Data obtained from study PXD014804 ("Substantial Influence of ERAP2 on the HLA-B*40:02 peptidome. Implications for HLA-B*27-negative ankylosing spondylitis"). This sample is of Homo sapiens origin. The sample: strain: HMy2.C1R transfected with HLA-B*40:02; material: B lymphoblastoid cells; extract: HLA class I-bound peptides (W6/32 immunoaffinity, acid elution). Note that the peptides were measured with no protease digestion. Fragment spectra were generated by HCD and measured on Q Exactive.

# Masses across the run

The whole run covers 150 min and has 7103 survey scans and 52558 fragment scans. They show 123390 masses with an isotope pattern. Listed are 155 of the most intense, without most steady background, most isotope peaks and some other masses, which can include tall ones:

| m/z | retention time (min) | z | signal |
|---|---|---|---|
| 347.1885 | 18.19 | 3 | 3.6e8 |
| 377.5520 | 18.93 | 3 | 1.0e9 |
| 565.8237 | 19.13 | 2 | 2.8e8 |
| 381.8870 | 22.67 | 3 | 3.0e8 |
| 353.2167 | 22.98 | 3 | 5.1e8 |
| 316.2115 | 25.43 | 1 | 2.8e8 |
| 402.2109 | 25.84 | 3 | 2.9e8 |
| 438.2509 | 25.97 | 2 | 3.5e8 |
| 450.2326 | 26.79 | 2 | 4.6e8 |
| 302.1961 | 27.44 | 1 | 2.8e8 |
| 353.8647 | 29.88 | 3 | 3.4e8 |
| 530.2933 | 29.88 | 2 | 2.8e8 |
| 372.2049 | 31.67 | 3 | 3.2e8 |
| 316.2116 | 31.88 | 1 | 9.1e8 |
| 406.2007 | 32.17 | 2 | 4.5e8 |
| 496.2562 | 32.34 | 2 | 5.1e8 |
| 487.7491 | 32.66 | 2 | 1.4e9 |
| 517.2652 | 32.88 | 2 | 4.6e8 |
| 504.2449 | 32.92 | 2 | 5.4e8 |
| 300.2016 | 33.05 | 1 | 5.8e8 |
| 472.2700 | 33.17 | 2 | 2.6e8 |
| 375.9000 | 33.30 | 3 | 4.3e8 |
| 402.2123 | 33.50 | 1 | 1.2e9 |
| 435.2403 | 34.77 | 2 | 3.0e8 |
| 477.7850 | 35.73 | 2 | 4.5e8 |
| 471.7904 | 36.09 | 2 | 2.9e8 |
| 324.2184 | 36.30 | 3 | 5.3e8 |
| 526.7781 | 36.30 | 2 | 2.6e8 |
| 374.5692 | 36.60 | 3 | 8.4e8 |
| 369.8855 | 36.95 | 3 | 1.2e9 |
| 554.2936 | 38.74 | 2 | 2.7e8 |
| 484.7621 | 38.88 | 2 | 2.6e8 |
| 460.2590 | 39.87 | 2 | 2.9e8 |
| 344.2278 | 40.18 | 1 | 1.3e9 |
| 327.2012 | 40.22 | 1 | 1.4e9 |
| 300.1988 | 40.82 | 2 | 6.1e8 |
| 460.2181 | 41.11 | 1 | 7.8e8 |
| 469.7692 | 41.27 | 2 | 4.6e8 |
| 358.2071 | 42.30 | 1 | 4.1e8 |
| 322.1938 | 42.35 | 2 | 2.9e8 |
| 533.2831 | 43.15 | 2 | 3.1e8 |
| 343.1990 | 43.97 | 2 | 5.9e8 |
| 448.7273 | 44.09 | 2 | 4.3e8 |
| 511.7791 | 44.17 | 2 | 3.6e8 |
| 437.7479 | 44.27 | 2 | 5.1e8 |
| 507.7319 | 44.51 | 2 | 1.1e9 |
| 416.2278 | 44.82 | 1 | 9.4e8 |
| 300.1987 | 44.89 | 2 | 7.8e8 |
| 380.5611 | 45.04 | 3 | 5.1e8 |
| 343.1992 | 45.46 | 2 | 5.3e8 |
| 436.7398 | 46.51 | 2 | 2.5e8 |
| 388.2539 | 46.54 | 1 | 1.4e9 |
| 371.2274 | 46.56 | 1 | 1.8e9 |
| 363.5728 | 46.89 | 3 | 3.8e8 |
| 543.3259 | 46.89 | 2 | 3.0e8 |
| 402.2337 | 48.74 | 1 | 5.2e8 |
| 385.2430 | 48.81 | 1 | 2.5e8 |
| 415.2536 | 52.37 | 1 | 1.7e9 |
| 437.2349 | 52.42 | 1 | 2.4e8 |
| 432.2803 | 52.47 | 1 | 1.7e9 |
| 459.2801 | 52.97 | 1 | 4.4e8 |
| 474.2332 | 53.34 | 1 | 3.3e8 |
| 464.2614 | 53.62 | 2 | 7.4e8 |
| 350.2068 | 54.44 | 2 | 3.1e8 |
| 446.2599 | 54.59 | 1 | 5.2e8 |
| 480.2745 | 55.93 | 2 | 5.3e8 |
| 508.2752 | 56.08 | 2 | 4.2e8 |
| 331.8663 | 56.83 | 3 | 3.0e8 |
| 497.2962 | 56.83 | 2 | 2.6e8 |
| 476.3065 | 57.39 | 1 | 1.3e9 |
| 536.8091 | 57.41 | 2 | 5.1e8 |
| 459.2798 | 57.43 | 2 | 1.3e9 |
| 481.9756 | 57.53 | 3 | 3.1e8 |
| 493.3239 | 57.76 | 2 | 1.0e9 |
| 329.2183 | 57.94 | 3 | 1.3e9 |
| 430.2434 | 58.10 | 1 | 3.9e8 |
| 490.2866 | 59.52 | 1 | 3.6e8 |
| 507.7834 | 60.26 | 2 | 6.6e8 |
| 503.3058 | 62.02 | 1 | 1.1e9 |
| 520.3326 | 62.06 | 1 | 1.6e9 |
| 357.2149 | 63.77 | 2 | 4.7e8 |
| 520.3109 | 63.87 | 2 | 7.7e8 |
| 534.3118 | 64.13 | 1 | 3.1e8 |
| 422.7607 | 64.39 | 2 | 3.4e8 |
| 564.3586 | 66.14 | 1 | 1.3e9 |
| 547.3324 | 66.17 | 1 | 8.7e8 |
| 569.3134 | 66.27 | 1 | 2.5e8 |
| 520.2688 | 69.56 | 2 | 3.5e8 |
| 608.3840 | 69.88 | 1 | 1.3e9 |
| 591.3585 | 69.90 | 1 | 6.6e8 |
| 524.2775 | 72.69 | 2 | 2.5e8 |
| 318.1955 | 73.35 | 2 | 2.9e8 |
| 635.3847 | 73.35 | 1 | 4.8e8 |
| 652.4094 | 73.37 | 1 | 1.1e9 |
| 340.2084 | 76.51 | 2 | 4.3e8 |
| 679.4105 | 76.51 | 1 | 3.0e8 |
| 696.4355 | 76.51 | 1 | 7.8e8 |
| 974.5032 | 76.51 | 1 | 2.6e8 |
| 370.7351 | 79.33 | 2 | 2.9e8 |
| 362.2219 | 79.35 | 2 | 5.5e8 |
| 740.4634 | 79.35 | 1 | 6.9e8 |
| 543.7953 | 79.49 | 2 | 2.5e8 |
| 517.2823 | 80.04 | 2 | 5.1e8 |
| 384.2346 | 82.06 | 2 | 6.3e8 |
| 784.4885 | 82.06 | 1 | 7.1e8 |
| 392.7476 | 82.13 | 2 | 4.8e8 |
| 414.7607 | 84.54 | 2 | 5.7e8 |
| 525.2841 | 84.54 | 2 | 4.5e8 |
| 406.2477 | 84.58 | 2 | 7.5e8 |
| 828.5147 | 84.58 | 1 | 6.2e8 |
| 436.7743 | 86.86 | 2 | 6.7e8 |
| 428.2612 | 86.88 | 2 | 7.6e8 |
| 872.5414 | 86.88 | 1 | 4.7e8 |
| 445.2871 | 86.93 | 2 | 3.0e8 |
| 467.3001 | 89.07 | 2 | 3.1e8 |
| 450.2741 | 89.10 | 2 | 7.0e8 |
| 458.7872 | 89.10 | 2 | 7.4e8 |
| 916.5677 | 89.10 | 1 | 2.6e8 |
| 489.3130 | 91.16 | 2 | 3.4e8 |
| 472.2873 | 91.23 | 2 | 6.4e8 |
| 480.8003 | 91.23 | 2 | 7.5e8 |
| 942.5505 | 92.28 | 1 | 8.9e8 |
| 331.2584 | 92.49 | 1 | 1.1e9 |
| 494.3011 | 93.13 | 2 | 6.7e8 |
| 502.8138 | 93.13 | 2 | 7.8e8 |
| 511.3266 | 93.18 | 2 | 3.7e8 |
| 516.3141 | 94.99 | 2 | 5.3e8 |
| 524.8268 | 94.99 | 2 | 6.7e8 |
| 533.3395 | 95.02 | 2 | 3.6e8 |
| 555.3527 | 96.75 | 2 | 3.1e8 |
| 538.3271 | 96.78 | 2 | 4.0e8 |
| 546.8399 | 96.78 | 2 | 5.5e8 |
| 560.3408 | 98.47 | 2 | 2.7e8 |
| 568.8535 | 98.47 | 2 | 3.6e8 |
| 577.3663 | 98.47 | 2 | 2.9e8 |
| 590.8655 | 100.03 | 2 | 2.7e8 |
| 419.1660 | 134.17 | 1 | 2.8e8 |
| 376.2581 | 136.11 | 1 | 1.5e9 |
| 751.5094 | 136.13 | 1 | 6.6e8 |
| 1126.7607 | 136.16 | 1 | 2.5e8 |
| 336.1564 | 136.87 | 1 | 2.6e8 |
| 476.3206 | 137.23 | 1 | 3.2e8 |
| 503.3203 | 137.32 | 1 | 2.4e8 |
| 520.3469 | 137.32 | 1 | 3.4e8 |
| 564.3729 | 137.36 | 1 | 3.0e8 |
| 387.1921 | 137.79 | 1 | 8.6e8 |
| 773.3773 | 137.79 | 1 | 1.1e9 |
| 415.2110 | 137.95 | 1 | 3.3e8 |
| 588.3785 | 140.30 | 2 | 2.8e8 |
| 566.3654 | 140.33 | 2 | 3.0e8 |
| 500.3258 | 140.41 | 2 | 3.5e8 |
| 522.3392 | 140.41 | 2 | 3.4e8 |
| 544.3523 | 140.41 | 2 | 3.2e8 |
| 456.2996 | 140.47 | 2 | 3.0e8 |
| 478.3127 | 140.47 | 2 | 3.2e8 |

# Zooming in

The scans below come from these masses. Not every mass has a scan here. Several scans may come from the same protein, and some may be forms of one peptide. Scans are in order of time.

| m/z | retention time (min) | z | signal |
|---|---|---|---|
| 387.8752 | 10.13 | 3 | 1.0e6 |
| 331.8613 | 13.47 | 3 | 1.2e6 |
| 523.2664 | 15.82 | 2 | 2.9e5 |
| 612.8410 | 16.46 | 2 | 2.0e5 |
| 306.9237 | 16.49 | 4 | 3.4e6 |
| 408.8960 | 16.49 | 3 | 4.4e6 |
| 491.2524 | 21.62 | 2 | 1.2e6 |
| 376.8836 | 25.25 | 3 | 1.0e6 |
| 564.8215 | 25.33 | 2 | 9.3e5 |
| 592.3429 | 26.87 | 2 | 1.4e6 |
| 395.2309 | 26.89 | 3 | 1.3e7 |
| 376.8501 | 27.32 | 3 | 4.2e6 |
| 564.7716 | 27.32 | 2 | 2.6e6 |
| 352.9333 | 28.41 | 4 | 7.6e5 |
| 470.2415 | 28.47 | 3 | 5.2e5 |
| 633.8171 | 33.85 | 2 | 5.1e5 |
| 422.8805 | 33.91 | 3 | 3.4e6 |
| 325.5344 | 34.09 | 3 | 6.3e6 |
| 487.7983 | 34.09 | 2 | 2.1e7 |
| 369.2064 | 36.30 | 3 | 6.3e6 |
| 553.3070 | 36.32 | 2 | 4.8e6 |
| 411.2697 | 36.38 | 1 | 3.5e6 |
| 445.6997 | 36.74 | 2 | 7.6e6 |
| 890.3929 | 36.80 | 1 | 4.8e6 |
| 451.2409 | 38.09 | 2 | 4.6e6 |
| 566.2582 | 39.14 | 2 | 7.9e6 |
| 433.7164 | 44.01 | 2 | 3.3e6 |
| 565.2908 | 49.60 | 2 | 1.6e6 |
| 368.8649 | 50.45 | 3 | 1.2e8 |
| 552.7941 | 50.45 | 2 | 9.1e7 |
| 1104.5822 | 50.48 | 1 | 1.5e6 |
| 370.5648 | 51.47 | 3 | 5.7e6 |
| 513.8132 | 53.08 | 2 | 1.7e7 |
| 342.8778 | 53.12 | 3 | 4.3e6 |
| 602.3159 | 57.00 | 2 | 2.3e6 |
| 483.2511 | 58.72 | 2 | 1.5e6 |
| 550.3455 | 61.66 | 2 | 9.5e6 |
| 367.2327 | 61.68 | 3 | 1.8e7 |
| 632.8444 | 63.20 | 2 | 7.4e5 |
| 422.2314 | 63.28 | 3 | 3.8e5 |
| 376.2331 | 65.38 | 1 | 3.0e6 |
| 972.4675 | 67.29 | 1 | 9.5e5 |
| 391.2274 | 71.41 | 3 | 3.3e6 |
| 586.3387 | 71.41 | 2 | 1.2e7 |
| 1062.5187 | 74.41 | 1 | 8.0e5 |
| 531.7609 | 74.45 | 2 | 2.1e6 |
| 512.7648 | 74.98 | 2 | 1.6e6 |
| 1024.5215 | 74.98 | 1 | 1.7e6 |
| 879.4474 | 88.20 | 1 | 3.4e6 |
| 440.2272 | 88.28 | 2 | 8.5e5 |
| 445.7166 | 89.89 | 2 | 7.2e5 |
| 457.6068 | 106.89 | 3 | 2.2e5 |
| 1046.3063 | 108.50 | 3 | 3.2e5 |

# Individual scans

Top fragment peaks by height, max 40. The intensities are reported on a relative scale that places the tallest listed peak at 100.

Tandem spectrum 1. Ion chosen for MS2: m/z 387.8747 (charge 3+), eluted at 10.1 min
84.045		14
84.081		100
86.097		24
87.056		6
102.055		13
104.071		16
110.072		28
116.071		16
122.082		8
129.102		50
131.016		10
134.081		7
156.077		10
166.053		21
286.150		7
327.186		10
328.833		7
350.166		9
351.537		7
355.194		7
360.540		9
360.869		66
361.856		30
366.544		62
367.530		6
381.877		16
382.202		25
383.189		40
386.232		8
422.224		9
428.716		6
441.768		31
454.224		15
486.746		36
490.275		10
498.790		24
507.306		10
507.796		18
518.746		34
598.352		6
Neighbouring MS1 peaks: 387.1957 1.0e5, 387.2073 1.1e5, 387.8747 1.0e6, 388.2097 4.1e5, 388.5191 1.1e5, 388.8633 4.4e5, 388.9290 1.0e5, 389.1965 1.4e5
Top candidate: RELARQKNM(+15.99) (probable, 90%)
Peak assignments: {"84.05": "Imm-E-H2O", "84.08": "Imm-K-NH3", "86.10": "Imm-L/I", "87.06": "Imm-N", "102.06": "Imm-E", "166.05": "y1", "286.15": "b2", "366.54": "p-CH4SO^3", "381.88": "p-H2O^3", "382.20": "y6^2", "441.77": "b7^2", "490.28": "b8-NH3^2", "498.79": "b8^2"}

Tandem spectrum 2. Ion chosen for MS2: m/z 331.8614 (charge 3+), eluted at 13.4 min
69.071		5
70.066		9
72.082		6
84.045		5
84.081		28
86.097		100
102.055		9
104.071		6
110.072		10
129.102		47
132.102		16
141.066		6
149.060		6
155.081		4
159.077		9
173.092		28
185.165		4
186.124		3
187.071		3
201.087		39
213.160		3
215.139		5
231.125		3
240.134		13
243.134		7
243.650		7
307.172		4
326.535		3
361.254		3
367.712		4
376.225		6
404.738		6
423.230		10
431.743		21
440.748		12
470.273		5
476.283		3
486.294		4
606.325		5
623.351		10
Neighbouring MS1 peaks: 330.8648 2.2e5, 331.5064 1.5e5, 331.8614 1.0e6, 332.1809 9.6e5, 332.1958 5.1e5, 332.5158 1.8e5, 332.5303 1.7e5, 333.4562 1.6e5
Top candidate: IEKHPELK (uncertain, 60%); else LEKHGLSPL (outside chance, 35%)
Peak assignments, taking the likeliest candidate: {"70.07": "Imm-P", "84.05": "Imm-E-H2O", "84.08": "Imm-K-NH3", "86.10": "Imm-L/I", "102.06": "Imm-E", "110.07": "Imm-H", "129.10": "y1-H2O", "215.14": "a2", "243.13": "b2", "243.65": "y4^2", "367.71": "y6-NH3^2", "376.23": "y6^2", "431.74": "y7-H2O^2", "440.75": "y7^2", "486.29": "y4", "606.33": "y5-NH3", "623.35": "y5"}

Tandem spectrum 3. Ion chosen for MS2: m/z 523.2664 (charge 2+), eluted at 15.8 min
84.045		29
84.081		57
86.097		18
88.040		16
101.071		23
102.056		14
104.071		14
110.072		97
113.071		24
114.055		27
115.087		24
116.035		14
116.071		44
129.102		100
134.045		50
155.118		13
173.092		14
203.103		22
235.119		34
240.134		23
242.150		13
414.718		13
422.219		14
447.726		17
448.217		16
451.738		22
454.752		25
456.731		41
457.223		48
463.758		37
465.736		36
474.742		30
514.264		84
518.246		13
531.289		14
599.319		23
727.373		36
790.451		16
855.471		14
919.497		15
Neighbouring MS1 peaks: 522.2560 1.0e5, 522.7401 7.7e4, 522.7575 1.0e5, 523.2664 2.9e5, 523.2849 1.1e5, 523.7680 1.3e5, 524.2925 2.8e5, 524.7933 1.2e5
Top candidate: RELDKSNSP (uncertain, 45%)
Peak assignments: {"84.05": "Imm-E-H2O", "84.08": "Imm-K-NH3", "86.10": "Imm-L/I", "88.04": "Imm-D", "102.06": "Imm-E", "116.07": "y1", "203.10": "y2", "422.22": "b7^2", "456.73": "b8-H2O^2", "457.22": "b8-NH3^2", "465.74": "b8^2", "514.26": "b4"}

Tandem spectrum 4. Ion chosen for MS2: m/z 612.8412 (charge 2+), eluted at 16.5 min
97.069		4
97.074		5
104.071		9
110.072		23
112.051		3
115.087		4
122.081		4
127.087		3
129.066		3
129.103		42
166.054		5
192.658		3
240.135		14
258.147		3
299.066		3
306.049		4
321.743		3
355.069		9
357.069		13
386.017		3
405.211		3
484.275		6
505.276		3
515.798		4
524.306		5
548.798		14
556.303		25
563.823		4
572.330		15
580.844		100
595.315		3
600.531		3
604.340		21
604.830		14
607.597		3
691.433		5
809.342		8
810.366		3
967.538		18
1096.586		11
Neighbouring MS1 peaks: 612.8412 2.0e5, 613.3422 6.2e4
Top candidate: KEFEKRKM(+15.99)L (secure, 99%)
Peak assignments: {"240.14": "b2-H2O", "258.15": "b2", "405.21": "b3", "484.28": "y7^2", "548.80": "y8^2", "580.84": "p-CH4SO^2", "691.43": "y5", "967.54": "y7", "1096.59": "y8"}

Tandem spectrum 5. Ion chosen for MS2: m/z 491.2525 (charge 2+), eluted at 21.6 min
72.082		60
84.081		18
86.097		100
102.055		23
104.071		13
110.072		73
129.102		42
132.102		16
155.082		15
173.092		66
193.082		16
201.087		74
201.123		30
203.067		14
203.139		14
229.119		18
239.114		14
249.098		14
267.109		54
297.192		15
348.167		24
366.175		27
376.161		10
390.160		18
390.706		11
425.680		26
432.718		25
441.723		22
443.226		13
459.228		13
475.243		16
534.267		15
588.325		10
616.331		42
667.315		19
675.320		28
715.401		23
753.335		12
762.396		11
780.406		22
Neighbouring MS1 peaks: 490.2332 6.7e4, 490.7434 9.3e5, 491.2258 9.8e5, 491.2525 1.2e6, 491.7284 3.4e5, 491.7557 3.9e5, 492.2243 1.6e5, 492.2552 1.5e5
Top candidate: HEVPAKSDV (secure, 99%)
Peak assignments: {"72.08": "Imm-V", "84.08": "Imm-K-NH3", "102.06": "Imm-E", "110.07": "Imm-H", "239.11": "a2", "249.10": "b2-H2O", "267.11": "b2", "297.19": "int. PAK", "348.17": "b3-H2O", "366.18": "b3", "432.72": "b8^2", "534.27": "b5", "616.33": "y6", "715.40": "y7"}

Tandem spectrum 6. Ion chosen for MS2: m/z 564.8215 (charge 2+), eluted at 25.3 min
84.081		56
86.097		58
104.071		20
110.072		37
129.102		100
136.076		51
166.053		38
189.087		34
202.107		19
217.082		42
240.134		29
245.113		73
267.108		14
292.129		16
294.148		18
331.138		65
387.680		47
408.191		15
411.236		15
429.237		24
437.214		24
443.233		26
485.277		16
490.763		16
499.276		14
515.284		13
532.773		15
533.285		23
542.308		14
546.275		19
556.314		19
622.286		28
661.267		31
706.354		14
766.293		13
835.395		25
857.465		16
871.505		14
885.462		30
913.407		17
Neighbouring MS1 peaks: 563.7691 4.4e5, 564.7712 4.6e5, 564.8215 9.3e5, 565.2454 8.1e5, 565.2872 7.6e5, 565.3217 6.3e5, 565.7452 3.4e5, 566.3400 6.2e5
Top candidate: KEINKAQNAI (probable, 90%)
Peak assignments: {"84.08": "Imm-K-NH3", "86.10": "Imm-L/I", "240.13": "b2-H2O", "485.28": "b4", "490.76": "b9-NH3^2", "499.28": "b9^2", "556.31": "p-NH3^2", "871.51": "y8"}

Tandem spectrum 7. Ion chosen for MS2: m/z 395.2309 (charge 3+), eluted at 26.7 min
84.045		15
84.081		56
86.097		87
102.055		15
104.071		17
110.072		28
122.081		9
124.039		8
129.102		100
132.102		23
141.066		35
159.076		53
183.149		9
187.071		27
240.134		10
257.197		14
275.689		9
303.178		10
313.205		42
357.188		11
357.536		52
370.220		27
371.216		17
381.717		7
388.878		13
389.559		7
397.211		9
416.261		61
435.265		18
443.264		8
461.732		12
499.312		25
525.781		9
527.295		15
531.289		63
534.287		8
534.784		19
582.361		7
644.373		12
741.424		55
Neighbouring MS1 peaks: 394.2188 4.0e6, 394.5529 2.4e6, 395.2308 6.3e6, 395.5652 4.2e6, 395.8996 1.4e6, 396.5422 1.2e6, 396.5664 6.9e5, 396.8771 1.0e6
Top candidate: GEKKPIDQRL (secure, 99%)
Peak assignments: {"84.05": "Imm-E-H2O", "84.08": "Imm-K-NH3", "86.10": "Imm-L/I", "102.06": "Imm-E", "132.10": "y1", "159.08": "a2", "187.07": "b2", "257.20": "int. KK", "371.22": "y6^2", "389.56": "p-NH3^3", "416.26": "y3", "435.27": "y7^2", "443.26": "b4", "499.31": "y8^2", "531.29": "y4", "644.37": "y5", "741.42": "y6"}

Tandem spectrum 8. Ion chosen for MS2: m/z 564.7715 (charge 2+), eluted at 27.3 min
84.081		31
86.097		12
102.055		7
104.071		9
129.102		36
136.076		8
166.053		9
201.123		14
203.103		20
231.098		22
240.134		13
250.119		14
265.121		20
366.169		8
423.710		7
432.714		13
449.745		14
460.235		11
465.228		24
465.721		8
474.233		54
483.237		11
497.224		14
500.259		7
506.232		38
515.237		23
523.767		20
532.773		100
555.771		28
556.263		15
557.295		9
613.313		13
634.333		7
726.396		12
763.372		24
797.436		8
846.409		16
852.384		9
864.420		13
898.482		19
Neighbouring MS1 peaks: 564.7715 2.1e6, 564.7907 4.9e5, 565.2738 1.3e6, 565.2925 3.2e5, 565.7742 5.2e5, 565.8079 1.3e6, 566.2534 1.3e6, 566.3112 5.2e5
Top candidate: KERGYETM(+15.99)V (secure, 99%)
Peak assignments: {"84.08": "Imm-K-NH3", "102.06": "Imm-E", "136.08": "Imm-Y", "201.12": "y2-CH4SO", "240.13": "b2-H2O", "265.12": "y2", "366.17": "y3", "423.71": "b7-H2O^2", "432.71": "b7^2", "497.22": "b8-H2O^2", "506.23": "b8^2", "532.77": "p-CH4SO^2", "555.77": "p-H2O^2", "556.26": "p-NH3^2", "634.33": "b5", "763.37": "b6", "846.41": "b7-H2O", "864.42": "b7"}

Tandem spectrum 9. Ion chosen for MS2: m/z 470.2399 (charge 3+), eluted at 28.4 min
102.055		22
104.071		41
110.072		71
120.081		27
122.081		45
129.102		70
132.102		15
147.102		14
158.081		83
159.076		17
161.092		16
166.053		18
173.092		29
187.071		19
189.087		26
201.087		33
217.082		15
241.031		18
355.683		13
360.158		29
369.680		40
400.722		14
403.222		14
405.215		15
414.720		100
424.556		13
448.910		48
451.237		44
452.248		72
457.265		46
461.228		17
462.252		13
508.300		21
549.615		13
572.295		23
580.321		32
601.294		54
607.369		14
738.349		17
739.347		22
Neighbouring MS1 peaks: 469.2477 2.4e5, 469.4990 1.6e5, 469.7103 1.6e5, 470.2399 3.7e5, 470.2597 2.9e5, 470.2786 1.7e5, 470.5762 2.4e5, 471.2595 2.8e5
Top candidate: REISDHVLRM(+15.99)H (probable, 85%)
Peak assignments: {"102.06": "Imm-E", "110.07": "Imm-H", "369.68": "b6^2", "448.91": "p-CH4SO^3", "508.30": "y4-CH4SO", "572.30": "y4", "601.29": "b5", "607.37": "y5-CH4SO", "738.35": "b6"}

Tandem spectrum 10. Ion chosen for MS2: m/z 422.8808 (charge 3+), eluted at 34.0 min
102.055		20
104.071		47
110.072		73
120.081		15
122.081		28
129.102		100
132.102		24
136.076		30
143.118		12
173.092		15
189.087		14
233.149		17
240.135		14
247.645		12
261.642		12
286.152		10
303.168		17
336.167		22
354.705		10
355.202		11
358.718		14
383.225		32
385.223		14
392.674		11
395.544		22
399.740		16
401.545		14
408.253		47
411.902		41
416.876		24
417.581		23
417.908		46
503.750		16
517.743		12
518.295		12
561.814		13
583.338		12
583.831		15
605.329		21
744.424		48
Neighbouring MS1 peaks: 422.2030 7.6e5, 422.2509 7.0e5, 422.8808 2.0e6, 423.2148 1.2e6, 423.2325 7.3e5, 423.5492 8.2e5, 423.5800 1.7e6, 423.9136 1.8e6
Top candidate: REVHDM(+15.99)LHTL (secure, 99%)
Peak assignments: {"102.06": "Imm-E", "110.07": "Imm-H", "132.10": "y1", "233.15": "y2", "261.64": "b4^2", "286.15": "b2", "385.22": "b3", "392.67": "b6^2", "401.55": "p-CH4SO^3", "416.88": "p-H2O^3", "517.74": "b8^2"}

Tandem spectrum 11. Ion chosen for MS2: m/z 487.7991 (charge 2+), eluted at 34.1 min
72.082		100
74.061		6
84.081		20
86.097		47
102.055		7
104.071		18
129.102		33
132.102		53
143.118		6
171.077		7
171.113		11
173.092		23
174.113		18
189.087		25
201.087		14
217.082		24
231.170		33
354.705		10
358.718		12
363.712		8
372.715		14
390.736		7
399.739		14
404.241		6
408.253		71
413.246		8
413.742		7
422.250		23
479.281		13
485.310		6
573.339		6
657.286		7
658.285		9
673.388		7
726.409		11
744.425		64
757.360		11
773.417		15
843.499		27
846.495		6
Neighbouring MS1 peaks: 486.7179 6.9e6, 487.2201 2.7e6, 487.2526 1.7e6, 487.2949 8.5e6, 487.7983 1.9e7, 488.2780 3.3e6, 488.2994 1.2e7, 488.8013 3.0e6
Top candidate: KEKVSTAVL (secure, 99%)
Peak assignments: {"72.08": "Imm-V", "74.06": "Imm-T", "84.08": "Imm-K-NH3", "86.10": "Imm-L/I", "102.06": "Imm-E", "132.10": "y1", "143.12": "int. AV-CO", "171.08": "int. ST-H2O", "171.11": "int. AV", "173.09": "int. TA", "189.09": "int. ST", "231.17": "y2", "363.71": "b7-H2O^2", "372.72": "b7^2", "413.25": "b8-H2O^2", "413.74": "b8-NH3^2", "422.25": "b8^2", "479.28": "p-NH3^2", "485.31": "b4", "673.39": "b6", "726.41": "b7-H2O", "744.43": "b7", "843.50": "b8", "846.50": "y8"}

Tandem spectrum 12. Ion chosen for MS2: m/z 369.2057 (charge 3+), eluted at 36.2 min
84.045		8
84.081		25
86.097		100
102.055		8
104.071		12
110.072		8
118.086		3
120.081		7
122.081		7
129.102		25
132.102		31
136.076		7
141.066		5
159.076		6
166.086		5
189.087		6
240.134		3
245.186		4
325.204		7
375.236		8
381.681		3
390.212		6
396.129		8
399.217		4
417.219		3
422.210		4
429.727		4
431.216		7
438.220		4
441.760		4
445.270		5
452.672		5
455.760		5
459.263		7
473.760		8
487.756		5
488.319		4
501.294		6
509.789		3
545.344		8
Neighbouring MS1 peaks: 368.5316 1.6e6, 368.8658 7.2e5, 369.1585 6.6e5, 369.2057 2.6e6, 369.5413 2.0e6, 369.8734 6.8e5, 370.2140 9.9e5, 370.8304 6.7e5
Top candidate: SERNM(+15.99)KVLL (secure, 99%)
Peak assignments: {"84.05": "Imm-E-H2O", "84.08": "Imm-K-NH3", "86.10": "Imm-L/I", "102.06": "Imm-E", "132.10": "y1", "189.09": "a2", "245.19": "y2", "381.68": "b6^2", "422.21": "b7-H2O^2", "431.22": "b7^2", "445.27": "y7^2", "487.76": "b8^2", "509.79": "y8^2"}

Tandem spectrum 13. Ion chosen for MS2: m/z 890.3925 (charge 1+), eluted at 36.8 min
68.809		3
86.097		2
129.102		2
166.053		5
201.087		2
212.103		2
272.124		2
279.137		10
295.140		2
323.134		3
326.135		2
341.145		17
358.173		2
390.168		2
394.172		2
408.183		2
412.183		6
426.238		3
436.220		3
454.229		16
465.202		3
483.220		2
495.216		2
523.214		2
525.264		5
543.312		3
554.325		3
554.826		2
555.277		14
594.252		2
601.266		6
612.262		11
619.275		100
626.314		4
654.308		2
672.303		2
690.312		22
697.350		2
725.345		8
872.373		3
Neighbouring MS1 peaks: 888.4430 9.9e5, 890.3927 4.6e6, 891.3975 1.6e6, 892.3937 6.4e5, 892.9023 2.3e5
Top candidate: AEAPGGELM(+15.99) (secure, 99%)
Peak assignments: {"86.10": "Imm-L/I", "166.05": "y1", "201.09": "b2", "212.10": "int. PGG", "272.12": "b3", "279.14": "y2", "341.15": "int. PGGE", "390.17": "y3-H2O", "408.18": "y3", "454.23": "int. PGGEL", "465.20": "y4", "483.22": "b6", "555.28": "y6-CH4SO", "594.25": "b7-H2O", "601.27": "y6-H2O", "612.26": "b7", "619.28": "y6", "626.31": "y7-CH4SO", "672.30": "y7-H2O", "690.31": "y7", "697.35": "a8", "725.35": "b8"}

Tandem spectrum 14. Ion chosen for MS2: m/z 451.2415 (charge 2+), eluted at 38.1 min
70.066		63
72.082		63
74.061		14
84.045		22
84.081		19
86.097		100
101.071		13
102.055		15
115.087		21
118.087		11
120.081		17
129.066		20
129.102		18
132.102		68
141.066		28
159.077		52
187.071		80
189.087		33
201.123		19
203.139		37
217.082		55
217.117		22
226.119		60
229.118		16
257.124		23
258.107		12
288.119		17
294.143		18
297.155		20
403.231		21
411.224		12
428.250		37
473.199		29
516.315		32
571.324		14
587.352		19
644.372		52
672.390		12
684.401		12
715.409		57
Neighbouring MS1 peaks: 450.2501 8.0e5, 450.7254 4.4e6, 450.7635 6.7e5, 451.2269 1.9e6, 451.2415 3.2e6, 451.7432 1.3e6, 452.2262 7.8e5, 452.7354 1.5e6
Top candidate: GEAGAIERV (probable, 85%); else EGAQLREV (outside chance, 10%)
Peak assignments, taking the likeliest candidate: {"72.08": "Imm-V", "84.05": "Imm-E-H2O", "86.10": "Imm-L/I", "102.06": "Imm-E", "118.09": "y1", "159.08": "a2", "187.07": "b2", "258.11": "b3", "403.23": "y3", "516.32": "y4", "587.35": "y5", "644.37": "y6", "715.41": "y7"}

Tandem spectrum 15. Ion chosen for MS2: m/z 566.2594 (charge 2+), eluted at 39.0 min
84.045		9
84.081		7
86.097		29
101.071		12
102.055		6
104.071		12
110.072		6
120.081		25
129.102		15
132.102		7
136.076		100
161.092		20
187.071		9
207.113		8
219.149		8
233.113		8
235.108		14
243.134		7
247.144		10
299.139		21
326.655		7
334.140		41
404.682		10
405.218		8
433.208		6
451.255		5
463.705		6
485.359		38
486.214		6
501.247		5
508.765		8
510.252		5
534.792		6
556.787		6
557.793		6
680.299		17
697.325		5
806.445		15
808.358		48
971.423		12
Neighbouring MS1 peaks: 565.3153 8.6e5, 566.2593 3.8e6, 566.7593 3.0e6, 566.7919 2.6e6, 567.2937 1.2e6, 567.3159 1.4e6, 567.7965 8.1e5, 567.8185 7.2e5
Top candidate: AEHNDLQYAA (uncertain, 60%)
Peak assignments: {"84.05": "Imm-E-H2O", "86.10": "Imm-L/I", "101.07": "Imm-Q", "102.06": "Imm-E", "110.07": "Imm-H", "136.08": "Imm-Y", "161.09": "y2", "207.11": "int. YA-CO", "235.11": "int. YA", "404.68": "b7^2", "486.21": "b8^2", "680.30": "b6", "808.36": "b7", "971.42": "b8"}

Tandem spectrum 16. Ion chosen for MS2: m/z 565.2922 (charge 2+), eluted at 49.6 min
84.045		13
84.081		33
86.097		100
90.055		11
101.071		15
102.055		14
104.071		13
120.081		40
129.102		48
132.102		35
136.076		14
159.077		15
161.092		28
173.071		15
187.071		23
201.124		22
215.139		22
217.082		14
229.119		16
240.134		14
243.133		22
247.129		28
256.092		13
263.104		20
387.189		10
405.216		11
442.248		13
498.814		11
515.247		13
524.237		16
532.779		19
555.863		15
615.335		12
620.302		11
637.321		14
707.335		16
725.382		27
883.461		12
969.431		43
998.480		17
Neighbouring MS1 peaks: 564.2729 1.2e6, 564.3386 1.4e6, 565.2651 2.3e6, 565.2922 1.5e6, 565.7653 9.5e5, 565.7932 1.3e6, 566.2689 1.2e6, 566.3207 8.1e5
Top candidate: KEQEPIGTDL (probable, 90%)
Peak assignments: {"84.05": "Imm-E-H2O", "84.08": "Imm-K-NH3", "86.10": "Imm-L/I", "101.07": "Imm-Q", "102.06": "Imm-E", "132.10": "y1", "229.12": "y2-H2O", "240.13": "b2-H2O", "247.13": "y2", "387.19": "y4-H2O", "515.25": "b4", "615.34": "y6", "725.38": "b6", "998.48": "b9"}

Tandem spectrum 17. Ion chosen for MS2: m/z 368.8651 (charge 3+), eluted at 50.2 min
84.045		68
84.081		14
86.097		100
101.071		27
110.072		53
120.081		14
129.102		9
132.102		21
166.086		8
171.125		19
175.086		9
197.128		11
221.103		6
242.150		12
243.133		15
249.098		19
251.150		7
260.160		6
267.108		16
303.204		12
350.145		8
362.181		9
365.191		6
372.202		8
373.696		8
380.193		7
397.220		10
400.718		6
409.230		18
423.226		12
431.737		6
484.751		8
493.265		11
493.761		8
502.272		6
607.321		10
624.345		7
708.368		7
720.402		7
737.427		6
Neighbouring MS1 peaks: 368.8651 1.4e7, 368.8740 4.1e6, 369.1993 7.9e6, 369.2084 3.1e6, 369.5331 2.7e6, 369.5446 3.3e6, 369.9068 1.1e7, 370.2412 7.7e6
Top candidate: TEHINIHQL (secure, 99%)
Peak assignments: {"84.05": "Imm-E-H2O", "86.10": "Imm-L/I", "101.07": "Imm-Q", "110.07": "Imm-H", "132.10": "y1", "242.15": "y2-H2O", "243.13": "y2-NH3", "249.10": "int. EH-H2O", "251.15": "int. HI", "260.16": "y2", "267.11": "int. EH", "350.15": "b3-H2O", "365.19": "int. HIN", "380.19": "y3-NH3", "397.22": "y3", "493.27": "y8-H2O^2", "493.76": "y8-NH3^2", "502.27": "y8^2", "607.32": "y5-NH3", "624.35": "y5", "708.37": "b6", "720.40": "y6-NH3", "737.43": "y6"}

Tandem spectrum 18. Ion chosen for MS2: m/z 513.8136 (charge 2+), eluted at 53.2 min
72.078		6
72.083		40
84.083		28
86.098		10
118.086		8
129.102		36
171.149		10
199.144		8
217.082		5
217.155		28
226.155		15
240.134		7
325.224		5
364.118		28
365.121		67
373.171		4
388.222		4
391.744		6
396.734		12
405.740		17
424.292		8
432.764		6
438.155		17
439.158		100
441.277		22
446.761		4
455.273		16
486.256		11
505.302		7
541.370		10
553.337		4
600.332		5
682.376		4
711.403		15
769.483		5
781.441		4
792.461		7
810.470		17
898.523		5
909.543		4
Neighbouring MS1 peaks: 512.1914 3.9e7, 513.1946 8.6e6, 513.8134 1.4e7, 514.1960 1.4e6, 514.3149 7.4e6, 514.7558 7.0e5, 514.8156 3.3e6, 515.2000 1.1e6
Top candidate: KEDLPKVVV (secure, 99%)
Peak assignments: {"72.08": "Imm-V", "86.10": "Imm-L/I", "118.09": "y1", "199.14": "y2-H2O", "217.16": "y2", "240.13": "b2-H2O", "325.22": "int. PKV", "373.17": "b3", "396.73": "b7-H2O^2", "405.74": "b7^2", "424.29": "int. PKVV", "446.76": "b8-NH3^2", "455.27": "b8^2", "486.26": "b4", "505.30": "p-NH3^2", "541.37": "y5", "711.40": "b6", "769.48": "y7", "792.46": "b7-H2O", "810.47": "b7", "898.52": "y8", "909.54": "b8"}

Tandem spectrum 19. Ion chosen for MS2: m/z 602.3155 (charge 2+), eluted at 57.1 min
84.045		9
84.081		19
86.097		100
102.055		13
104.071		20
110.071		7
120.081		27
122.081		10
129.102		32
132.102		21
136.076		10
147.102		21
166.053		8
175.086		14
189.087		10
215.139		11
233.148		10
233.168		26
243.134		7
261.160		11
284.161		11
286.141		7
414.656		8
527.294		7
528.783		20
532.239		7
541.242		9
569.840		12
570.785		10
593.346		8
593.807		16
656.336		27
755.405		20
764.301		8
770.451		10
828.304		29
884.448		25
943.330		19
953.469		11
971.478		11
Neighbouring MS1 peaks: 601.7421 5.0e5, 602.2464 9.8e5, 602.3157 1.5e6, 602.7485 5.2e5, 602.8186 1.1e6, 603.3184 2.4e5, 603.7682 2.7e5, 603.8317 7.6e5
Top candidate: RELQEVESTL (secure, 99%)
Peak assignments: {"84.05": "Imm-E-H2O", "86.10": "Imm-L/I", "102.06": "Imm-E", "132.10": "y1", "215.14": "y2-H2O", "233.15": "y2", "527.29": "b4", "593.81": "p-NH3^2", "656.34": "b5", "755.41": "b6", "884.45": "b7", "953.47": "b8-H2O", "971.48": "b8"}

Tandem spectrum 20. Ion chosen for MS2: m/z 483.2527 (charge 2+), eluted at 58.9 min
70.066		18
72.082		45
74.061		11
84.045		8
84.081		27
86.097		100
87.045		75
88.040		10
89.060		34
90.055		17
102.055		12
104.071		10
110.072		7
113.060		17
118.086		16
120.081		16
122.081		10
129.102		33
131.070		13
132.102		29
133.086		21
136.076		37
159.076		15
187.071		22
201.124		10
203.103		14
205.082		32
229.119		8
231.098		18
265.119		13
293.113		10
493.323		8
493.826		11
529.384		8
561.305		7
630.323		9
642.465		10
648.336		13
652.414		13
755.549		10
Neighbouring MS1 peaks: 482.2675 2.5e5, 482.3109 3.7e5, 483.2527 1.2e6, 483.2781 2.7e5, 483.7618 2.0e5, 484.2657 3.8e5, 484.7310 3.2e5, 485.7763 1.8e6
Top candidate: KDFVASIDA (secure, 99%)
Peak assignments: {"72.08": "Imm-V", "84.08": "Imm-K-NH3", "86.10": "Imm-L/I", "88.04": "Imm-D", "90.06": "y1", "120.08": "Imm-F", "187.07": "y2-H2O", "205.08": "y2", "561.31": "b5", "630.32": "b6-H2O", "648.34": "b6"}

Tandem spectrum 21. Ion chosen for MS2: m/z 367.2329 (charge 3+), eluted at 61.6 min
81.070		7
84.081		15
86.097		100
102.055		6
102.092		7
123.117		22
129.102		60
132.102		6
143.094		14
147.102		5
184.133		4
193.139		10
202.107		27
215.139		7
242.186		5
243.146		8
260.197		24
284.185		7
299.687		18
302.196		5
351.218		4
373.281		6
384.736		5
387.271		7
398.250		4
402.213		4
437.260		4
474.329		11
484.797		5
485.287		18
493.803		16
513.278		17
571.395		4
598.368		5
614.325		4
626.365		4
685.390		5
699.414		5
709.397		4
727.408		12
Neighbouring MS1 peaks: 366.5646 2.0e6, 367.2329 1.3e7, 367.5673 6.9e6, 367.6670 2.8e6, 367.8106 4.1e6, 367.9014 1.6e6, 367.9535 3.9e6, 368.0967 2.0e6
Top candidate: LERNITIKL (secure, 99%)
Peak assignments: {"84.08": "Imm-K-NH3", "86.10": "Imm-L/I", "102.06": "Imm-E", "132.10": "y1", "215.14": "a2", "242.19": "y2-H2O", "260.20": "y2", "373.28": "y3", "474.33": "y4", "484.80": "b8^2", "485.29": "y8-NH3^2", "493.80": "y8^2", "513.28": "b4", "598.37": "a5", "626.37": "b5", "699.41": "a6", "709.40": "b6-H2O", "727.41": "b6"}

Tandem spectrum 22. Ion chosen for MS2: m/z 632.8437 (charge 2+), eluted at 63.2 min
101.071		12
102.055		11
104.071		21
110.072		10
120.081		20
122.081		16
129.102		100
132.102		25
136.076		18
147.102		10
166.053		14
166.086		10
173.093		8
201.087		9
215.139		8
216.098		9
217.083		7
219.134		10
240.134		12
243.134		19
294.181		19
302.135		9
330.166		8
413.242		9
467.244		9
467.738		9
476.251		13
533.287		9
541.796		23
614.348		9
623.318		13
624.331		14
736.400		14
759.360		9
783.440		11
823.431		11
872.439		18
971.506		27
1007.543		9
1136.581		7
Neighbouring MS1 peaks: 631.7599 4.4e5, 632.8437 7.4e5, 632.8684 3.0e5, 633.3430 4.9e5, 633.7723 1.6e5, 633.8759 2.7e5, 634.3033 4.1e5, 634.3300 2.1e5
Top candidate: KEIDGSEIVKF (secure, 99%)
Peak assignments: {"102.06": "Imm-E", "120.08": "Imm-F", "166.09": "y1", "240.13": "b2-H2O", "294.18": "y2", "330.17": "int. SEI", "541.80": "b10-NH3^2", "624.33": "p-NH3^2", "759.36": "b7", "872.44": "b8", "971.51": "b9", "1007.54": "y9", "1136.58": "y10"}

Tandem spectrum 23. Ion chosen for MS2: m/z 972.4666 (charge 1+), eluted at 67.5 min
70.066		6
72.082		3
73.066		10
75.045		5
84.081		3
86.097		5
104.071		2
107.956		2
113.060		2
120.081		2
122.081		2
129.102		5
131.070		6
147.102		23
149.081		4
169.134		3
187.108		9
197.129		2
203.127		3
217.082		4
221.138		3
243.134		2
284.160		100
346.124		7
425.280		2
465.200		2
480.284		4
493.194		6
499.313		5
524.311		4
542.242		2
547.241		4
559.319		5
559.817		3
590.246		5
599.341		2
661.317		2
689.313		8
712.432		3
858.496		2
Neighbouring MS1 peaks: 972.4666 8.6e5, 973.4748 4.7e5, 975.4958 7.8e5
Top candidate: SEEFPVPPA (secure, 99%)
Peak assignments: {"70.07": "Imm-P", "72.08": "Imm-V", "120.08": "Imm-F", "169.13": "int. PV-CO", "187.11": "y2", "197.13": "int. PV", "217.08": "b2", "284.16": "y3", "346.12": "b3", "465.20": "a4", "480.28": "y5", "493.19": "b4", "590.25": "b5", "661.32": "a6", "689.31": "b6"}

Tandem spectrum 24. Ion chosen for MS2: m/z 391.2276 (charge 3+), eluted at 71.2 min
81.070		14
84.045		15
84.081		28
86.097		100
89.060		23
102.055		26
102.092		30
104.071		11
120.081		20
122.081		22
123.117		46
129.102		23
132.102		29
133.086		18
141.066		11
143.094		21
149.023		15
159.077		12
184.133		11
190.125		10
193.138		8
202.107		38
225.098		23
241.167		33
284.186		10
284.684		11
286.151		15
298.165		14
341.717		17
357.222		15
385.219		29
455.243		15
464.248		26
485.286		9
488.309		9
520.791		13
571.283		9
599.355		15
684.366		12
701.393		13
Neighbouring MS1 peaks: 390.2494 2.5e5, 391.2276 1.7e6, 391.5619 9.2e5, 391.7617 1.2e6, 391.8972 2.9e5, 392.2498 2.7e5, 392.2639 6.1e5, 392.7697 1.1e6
Top candidate: REVEGLKDLL (secure, 99%)
Peak assignments: {"84.05": "Imm-E-H2O", "84.08": "Imm-K-NH3", "86.10": "Imm-L/I", "102.06": "Imm-E", "132.10": "y1", "286.15": "b2", "357.22": "a3", "385.22": "b3", "455.24": "b8-H2O^2", "464.25": "b8^2", "488.31": "y4", "520.79": "b9^2", "571.28": "b5", "684.37": "b6"}

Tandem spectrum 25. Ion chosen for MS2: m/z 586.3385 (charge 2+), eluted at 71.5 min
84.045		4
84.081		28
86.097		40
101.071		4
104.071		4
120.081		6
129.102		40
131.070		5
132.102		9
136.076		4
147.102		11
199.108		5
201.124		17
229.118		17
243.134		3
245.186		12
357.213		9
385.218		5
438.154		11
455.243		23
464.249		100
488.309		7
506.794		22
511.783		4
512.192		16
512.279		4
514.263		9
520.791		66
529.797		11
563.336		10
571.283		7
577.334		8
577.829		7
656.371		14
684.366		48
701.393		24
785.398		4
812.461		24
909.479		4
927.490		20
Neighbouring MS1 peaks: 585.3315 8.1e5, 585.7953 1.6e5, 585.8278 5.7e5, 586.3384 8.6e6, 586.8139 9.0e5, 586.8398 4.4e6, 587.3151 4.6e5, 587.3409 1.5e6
The same neutral mass as scan 24, in a different charge state and at about the same time. Shared peaks include that scan's b3, b5, b6, b8^2, b9^2, y1 and y4.
Top candidate: REVEGLKDLL (secure, 99%)
Peak assignments: {"84.05": "Imm-E-H2O", "84.08": "Imm-K-NH3", "86.10": "Imm-L/I", "132.10": "y1", "201.12": "int. EV-CO", "229.12": "int. EV", "245.19": "y2", "357.21": "int. LKD", "385.22": "b3", "455.24": "b8-H2O^2", "464.25": "b8^2", "488.31": "y4", "511.78": "b9-H2O^2", "512.28": "b9-NH3^2", "514.26": "b4", "520.79": "b9^2", "571.28": "b5", "577.33": "p-H2O^2", "577.83": "p-NH3^2", "656.37": "a6", "684.37": "b6", "812.46": "b7", "909.48": "b8-H2O", "927.49": "b8"}

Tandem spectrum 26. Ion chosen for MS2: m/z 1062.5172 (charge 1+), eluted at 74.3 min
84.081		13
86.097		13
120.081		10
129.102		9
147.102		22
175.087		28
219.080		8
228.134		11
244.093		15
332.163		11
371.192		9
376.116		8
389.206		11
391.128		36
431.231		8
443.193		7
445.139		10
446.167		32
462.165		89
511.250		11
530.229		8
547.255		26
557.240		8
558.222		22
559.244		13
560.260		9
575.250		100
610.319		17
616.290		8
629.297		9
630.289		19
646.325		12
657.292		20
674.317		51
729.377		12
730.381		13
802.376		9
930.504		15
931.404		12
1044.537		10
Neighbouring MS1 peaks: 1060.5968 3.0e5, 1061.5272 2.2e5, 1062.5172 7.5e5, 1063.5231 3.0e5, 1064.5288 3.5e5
Top candidate: NEM(+15.99)ALVQEL (secure, 99%)
Peak assignments: {"86.10": "Imm-L/I", "219.08": "int. M(+15.99)A", "228.13": "int. VQ", "244.09": "b2", "332.16": "int. M(+15.99)AL", "371.19": "y3-H2O", "389.21": "y3", "391.13": "b3", "431.23": "int. M(+15.99)ALV", "445.14": "b4-NH3", "462.17": "b4", "511.25": "b5-CH4SO", "547.26": "a5", "557.24": "b5-H2O", "558.22": "b5-NH3", "575.25": "b5", "610.32": "b6-CH4SO", "646.33": "a6", "657.29": "b6-NH3", "674.32": "b6", "802.38": "b7"}

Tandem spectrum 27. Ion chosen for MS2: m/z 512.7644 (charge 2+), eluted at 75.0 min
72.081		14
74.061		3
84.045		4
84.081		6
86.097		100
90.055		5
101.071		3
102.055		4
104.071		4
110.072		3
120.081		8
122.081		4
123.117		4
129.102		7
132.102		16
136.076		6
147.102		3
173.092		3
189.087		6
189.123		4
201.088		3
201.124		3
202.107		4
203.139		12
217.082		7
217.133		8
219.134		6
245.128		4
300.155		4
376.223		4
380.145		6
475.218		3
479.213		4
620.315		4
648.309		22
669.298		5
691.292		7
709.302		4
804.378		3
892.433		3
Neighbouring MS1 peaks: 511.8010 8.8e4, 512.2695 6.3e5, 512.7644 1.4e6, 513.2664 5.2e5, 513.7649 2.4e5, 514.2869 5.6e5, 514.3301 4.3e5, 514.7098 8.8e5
Top candidate: SEYVETIIA (secure, 99%)
Peak assignments: {"72.08": "Imm-V", "74.06": "Imm-T", "84.05": "Imm-E-H2O", "86.10": "Imm-L/I", "90.06": "y1", "102.06": "Imm-E", "136.08": "Imm-Y", "189.09": "a2", "203.14": "y2", "217.08": "b2", "380.15": "b3", "479.21": "b4", "691.29": "b6-H2O", "709.30": "b6", "804.38": "b7-H2O"}

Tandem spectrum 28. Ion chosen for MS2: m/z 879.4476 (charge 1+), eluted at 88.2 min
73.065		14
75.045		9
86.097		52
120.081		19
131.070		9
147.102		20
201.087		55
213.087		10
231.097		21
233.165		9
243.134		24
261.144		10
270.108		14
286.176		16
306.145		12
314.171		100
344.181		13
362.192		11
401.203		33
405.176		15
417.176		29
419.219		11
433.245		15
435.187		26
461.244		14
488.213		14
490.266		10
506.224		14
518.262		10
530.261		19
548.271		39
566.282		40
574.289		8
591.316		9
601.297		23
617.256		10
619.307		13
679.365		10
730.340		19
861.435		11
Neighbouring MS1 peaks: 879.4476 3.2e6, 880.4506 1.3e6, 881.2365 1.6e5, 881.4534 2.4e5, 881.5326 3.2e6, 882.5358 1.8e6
Top candidate: AEIFGTEL (secure, 99%)
Peak assignments: {"86.10": "Imm-L/I", "120.08": "Imm-F", "201.09": "b2", "213.09": "int. TE-H2O", "231.10": "int. TE", "243.13": "y2-H2O", "261.14": "y2", "286.18": "a3", "306.15": "int. FGT", "314.17": "b3", "344.18": "y3-H2O", "362.19": "y3", "401.20": "y4-H2O", "433.25": "a4", "435.19": "int. FGTE", "461.24": "b4", "490.27": "a5", "518.26": "b5", "548.27": "y5-H2O", "566.28": "y5", "591.32": "a6", "601.30": "b6-H2O", "619.31": "b6", "679.37": "y6", "730.34": "b7-H2O", "861.44": "p-H2O"}

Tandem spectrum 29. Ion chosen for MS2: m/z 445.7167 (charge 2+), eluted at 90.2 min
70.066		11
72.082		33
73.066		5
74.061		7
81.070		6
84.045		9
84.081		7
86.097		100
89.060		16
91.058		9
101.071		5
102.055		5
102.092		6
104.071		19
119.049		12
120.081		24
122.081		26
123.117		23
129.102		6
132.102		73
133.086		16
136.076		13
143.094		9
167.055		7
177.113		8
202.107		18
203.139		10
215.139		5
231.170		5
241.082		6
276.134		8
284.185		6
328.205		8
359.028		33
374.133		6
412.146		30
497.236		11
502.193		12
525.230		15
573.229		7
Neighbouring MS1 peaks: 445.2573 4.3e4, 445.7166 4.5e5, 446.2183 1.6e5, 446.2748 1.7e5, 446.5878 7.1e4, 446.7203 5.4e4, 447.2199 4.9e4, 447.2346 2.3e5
Top candidate: (-17.03)-QEGGGLYAL (secure, 99%)
Peak assignments: {"84.05": "a1", "86.10": "Imm-L/I", "101.07": "Imm-Q", "102.06": "Imm-E", "132.10": "y1", "136.08": "Imm-Y", "203.14": "y2", "241.08": "b2", "412.15": "b5", "497.24": "a6", "525.23": "b6"}

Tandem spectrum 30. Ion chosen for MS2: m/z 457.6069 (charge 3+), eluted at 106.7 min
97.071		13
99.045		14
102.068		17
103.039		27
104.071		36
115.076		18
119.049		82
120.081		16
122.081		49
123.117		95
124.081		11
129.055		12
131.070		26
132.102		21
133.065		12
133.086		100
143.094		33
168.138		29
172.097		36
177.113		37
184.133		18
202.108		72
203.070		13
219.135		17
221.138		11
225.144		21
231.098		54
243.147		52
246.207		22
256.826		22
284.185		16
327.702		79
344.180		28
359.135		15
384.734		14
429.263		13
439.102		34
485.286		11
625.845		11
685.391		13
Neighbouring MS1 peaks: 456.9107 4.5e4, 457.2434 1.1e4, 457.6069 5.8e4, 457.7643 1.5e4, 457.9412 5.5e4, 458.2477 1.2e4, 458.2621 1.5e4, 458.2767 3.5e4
Top candidate: none found

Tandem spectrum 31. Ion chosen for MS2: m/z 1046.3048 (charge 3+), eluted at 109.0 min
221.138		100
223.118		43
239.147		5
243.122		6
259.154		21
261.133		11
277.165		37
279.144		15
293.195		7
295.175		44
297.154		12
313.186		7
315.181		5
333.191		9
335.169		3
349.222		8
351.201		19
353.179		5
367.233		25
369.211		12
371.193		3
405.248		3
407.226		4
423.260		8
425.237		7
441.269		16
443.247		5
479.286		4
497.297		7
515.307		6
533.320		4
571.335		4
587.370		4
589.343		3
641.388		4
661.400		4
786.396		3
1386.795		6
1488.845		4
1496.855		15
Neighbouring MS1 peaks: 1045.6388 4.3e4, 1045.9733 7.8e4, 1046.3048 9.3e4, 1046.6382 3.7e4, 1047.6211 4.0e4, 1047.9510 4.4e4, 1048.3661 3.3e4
Top candidate: unknown

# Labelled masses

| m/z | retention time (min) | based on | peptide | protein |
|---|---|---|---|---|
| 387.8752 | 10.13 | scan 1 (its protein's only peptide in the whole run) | RELARQKNM(+15.99) | SERF1A (or a close relative) (rests on one peptide) |
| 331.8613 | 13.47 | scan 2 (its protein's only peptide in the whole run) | IEKHPELK (uncertain) | KDM5D, if the peptide is right (rests on one peptide) |
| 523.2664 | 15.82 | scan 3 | RELDKSNSP (only a guess) | POLR3A, if the peptide is right |
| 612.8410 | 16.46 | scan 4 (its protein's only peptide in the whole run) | KEFEKRKM(+15.99)L | SUCLG1 (rests on one peptide) |
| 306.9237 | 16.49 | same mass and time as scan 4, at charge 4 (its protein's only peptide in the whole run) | KEFEKRKM(+15.99)L | SUCLG1 (rests on one peptide) |
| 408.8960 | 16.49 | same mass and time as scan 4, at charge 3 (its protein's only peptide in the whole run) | KEFEKRKM(+15.99)L | SUCLG1 (rests on one peptide) |
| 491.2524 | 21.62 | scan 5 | HEVPAKSDV | PSAP |
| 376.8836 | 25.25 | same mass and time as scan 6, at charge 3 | KEINKAQNAI | MX1 |
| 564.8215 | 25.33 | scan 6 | KEINKAQNAI | MX1 |
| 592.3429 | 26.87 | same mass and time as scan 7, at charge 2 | GEKKPIDQRL | PSMD1 |
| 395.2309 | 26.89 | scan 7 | GEKKPIDQRL | PSMD1 |
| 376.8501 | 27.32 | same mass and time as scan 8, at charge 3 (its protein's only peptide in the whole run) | KERGYETM(+15.99)V | REEP3 (rests on one peptide) |
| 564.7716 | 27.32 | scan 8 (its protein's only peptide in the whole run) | KERGYETM(+15.99)V | REEP3 (rests on one peptide) |
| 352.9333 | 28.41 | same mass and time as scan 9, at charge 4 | REISDHVLRM(+15.99)H | MCM3 |
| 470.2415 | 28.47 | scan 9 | REISDHVLRM(+15.99)H | MCM3 |
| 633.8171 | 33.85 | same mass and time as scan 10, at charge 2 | REVHDM(+15.99)LHTL | COQ4 |
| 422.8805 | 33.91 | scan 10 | REVHDM(+15.99)LHTL | COQ4 |
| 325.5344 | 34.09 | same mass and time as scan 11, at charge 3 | KEKVSTAVL | PSMD1 |
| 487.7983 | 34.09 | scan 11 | KEKVSTAVL | PSMD1 |
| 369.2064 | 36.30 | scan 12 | SERNM(+15.99)KVLL | PPIB |
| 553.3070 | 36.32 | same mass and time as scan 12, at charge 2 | SERNM(+15.99)KVLL | PPIB |
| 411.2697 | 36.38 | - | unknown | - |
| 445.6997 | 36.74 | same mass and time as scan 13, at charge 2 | AEAPGGELM(+15.99) | NAA20 |
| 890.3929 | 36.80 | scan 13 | AEAPGGELM(+15.99) | NAA20 |
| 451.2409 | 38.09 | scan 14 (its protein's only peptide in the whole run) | GEAGAIERV | RIC8B (rests on one peptide) |
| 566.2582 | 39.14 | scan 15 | AEHNDLQYAA (uncertain) | EIF2S3 (or a close relative), if the peptide is right |
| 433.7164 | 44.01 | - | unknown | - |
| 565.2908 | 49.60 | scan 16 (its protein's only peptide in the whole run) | KEQEPIGTDL | MYBL2 (rests on one peptide) |
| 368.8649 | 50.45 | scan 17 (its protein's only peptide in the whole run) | TEHINIHQL | HCLS1 (rests on one peptide) |
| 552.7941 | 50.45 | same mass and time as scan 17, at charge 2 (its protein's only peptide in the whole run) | TEHINIHQL | HCLS1 (rests on one peptide) |
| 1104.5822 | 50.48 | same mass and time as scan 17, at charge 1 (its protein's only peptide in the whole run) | TEHINIHQL | HCLS1 (rests on one peptide) |
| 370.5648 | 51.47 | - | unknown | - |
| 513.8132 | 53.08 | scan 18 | KEDLPKVVV | POLR3A |
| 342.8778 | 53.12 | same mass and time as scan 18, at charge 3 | KEDLPKVVV | POLR3A |
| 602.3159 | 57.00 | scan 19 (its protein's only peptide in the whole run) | RELQEVESTL | NGRN (rests on one peptide) |
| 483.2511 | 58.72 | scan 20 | KDFVASIDA | MCM3 |
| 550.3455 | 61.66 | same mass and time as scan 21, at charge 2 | LERNITIKL | EIF2S3 (or a close relative) |
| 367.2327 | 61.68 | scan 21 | LERNITIKL | EIF2S3 (or a close relative) |
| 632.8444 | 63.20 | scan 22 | KEIDGSEIVKF | DOCK4 |
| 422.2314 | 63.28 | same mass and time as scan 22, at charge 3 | KEIDGSEIVKF | DOCK4 |
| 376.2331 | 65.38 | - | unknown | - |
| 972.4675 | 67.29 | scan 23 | SEEFPVPPA | MRPL44 |
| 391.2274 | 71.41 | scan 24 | REVEGLKDLL | ARHGEF2 |
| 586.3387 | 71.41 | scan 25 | REVEGLKDLL | ARHGEF2 |
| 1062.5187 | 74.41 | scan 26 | NEM(+15.99)ALVQEL | AZIN1 |
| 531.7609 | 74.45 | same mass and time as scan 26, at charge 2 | NEM(+15.99)ALVQEL | AZIN1 |
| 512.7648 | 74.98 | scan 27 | SEYVETIIA | PSMD1 |
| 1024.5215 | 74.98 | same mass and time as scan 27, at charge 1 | SEYVETIIA | PSMD1 |
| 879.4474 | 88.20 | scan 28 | AEIFGTEL | CLP1 |
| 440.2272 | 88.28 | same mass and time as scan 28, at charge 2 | AEIFGTEL | CLP1 |
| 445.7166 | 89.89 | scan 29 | (-17.03)-QEGGGLYAL | PSMD1 |
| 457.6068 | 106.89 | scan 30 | unknown | - |
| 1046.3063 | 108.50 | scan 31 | unknown | - |

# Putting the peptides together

- Scans 7, 11, 27 and 29: 4 peptides of 26S proteasome non-ATPase regulatory subunit 1 (PSMD1, Q99460). These scans cover residues 94-102, 121-130, 438-446 and 825-833 of its 953 residues.
- Scans 9 and 20: 2 peptides of DNA replication licensing factor MCM3 (MCM3, P25205). These scans cover residues 81-89 and 495-505 of its 808 residues.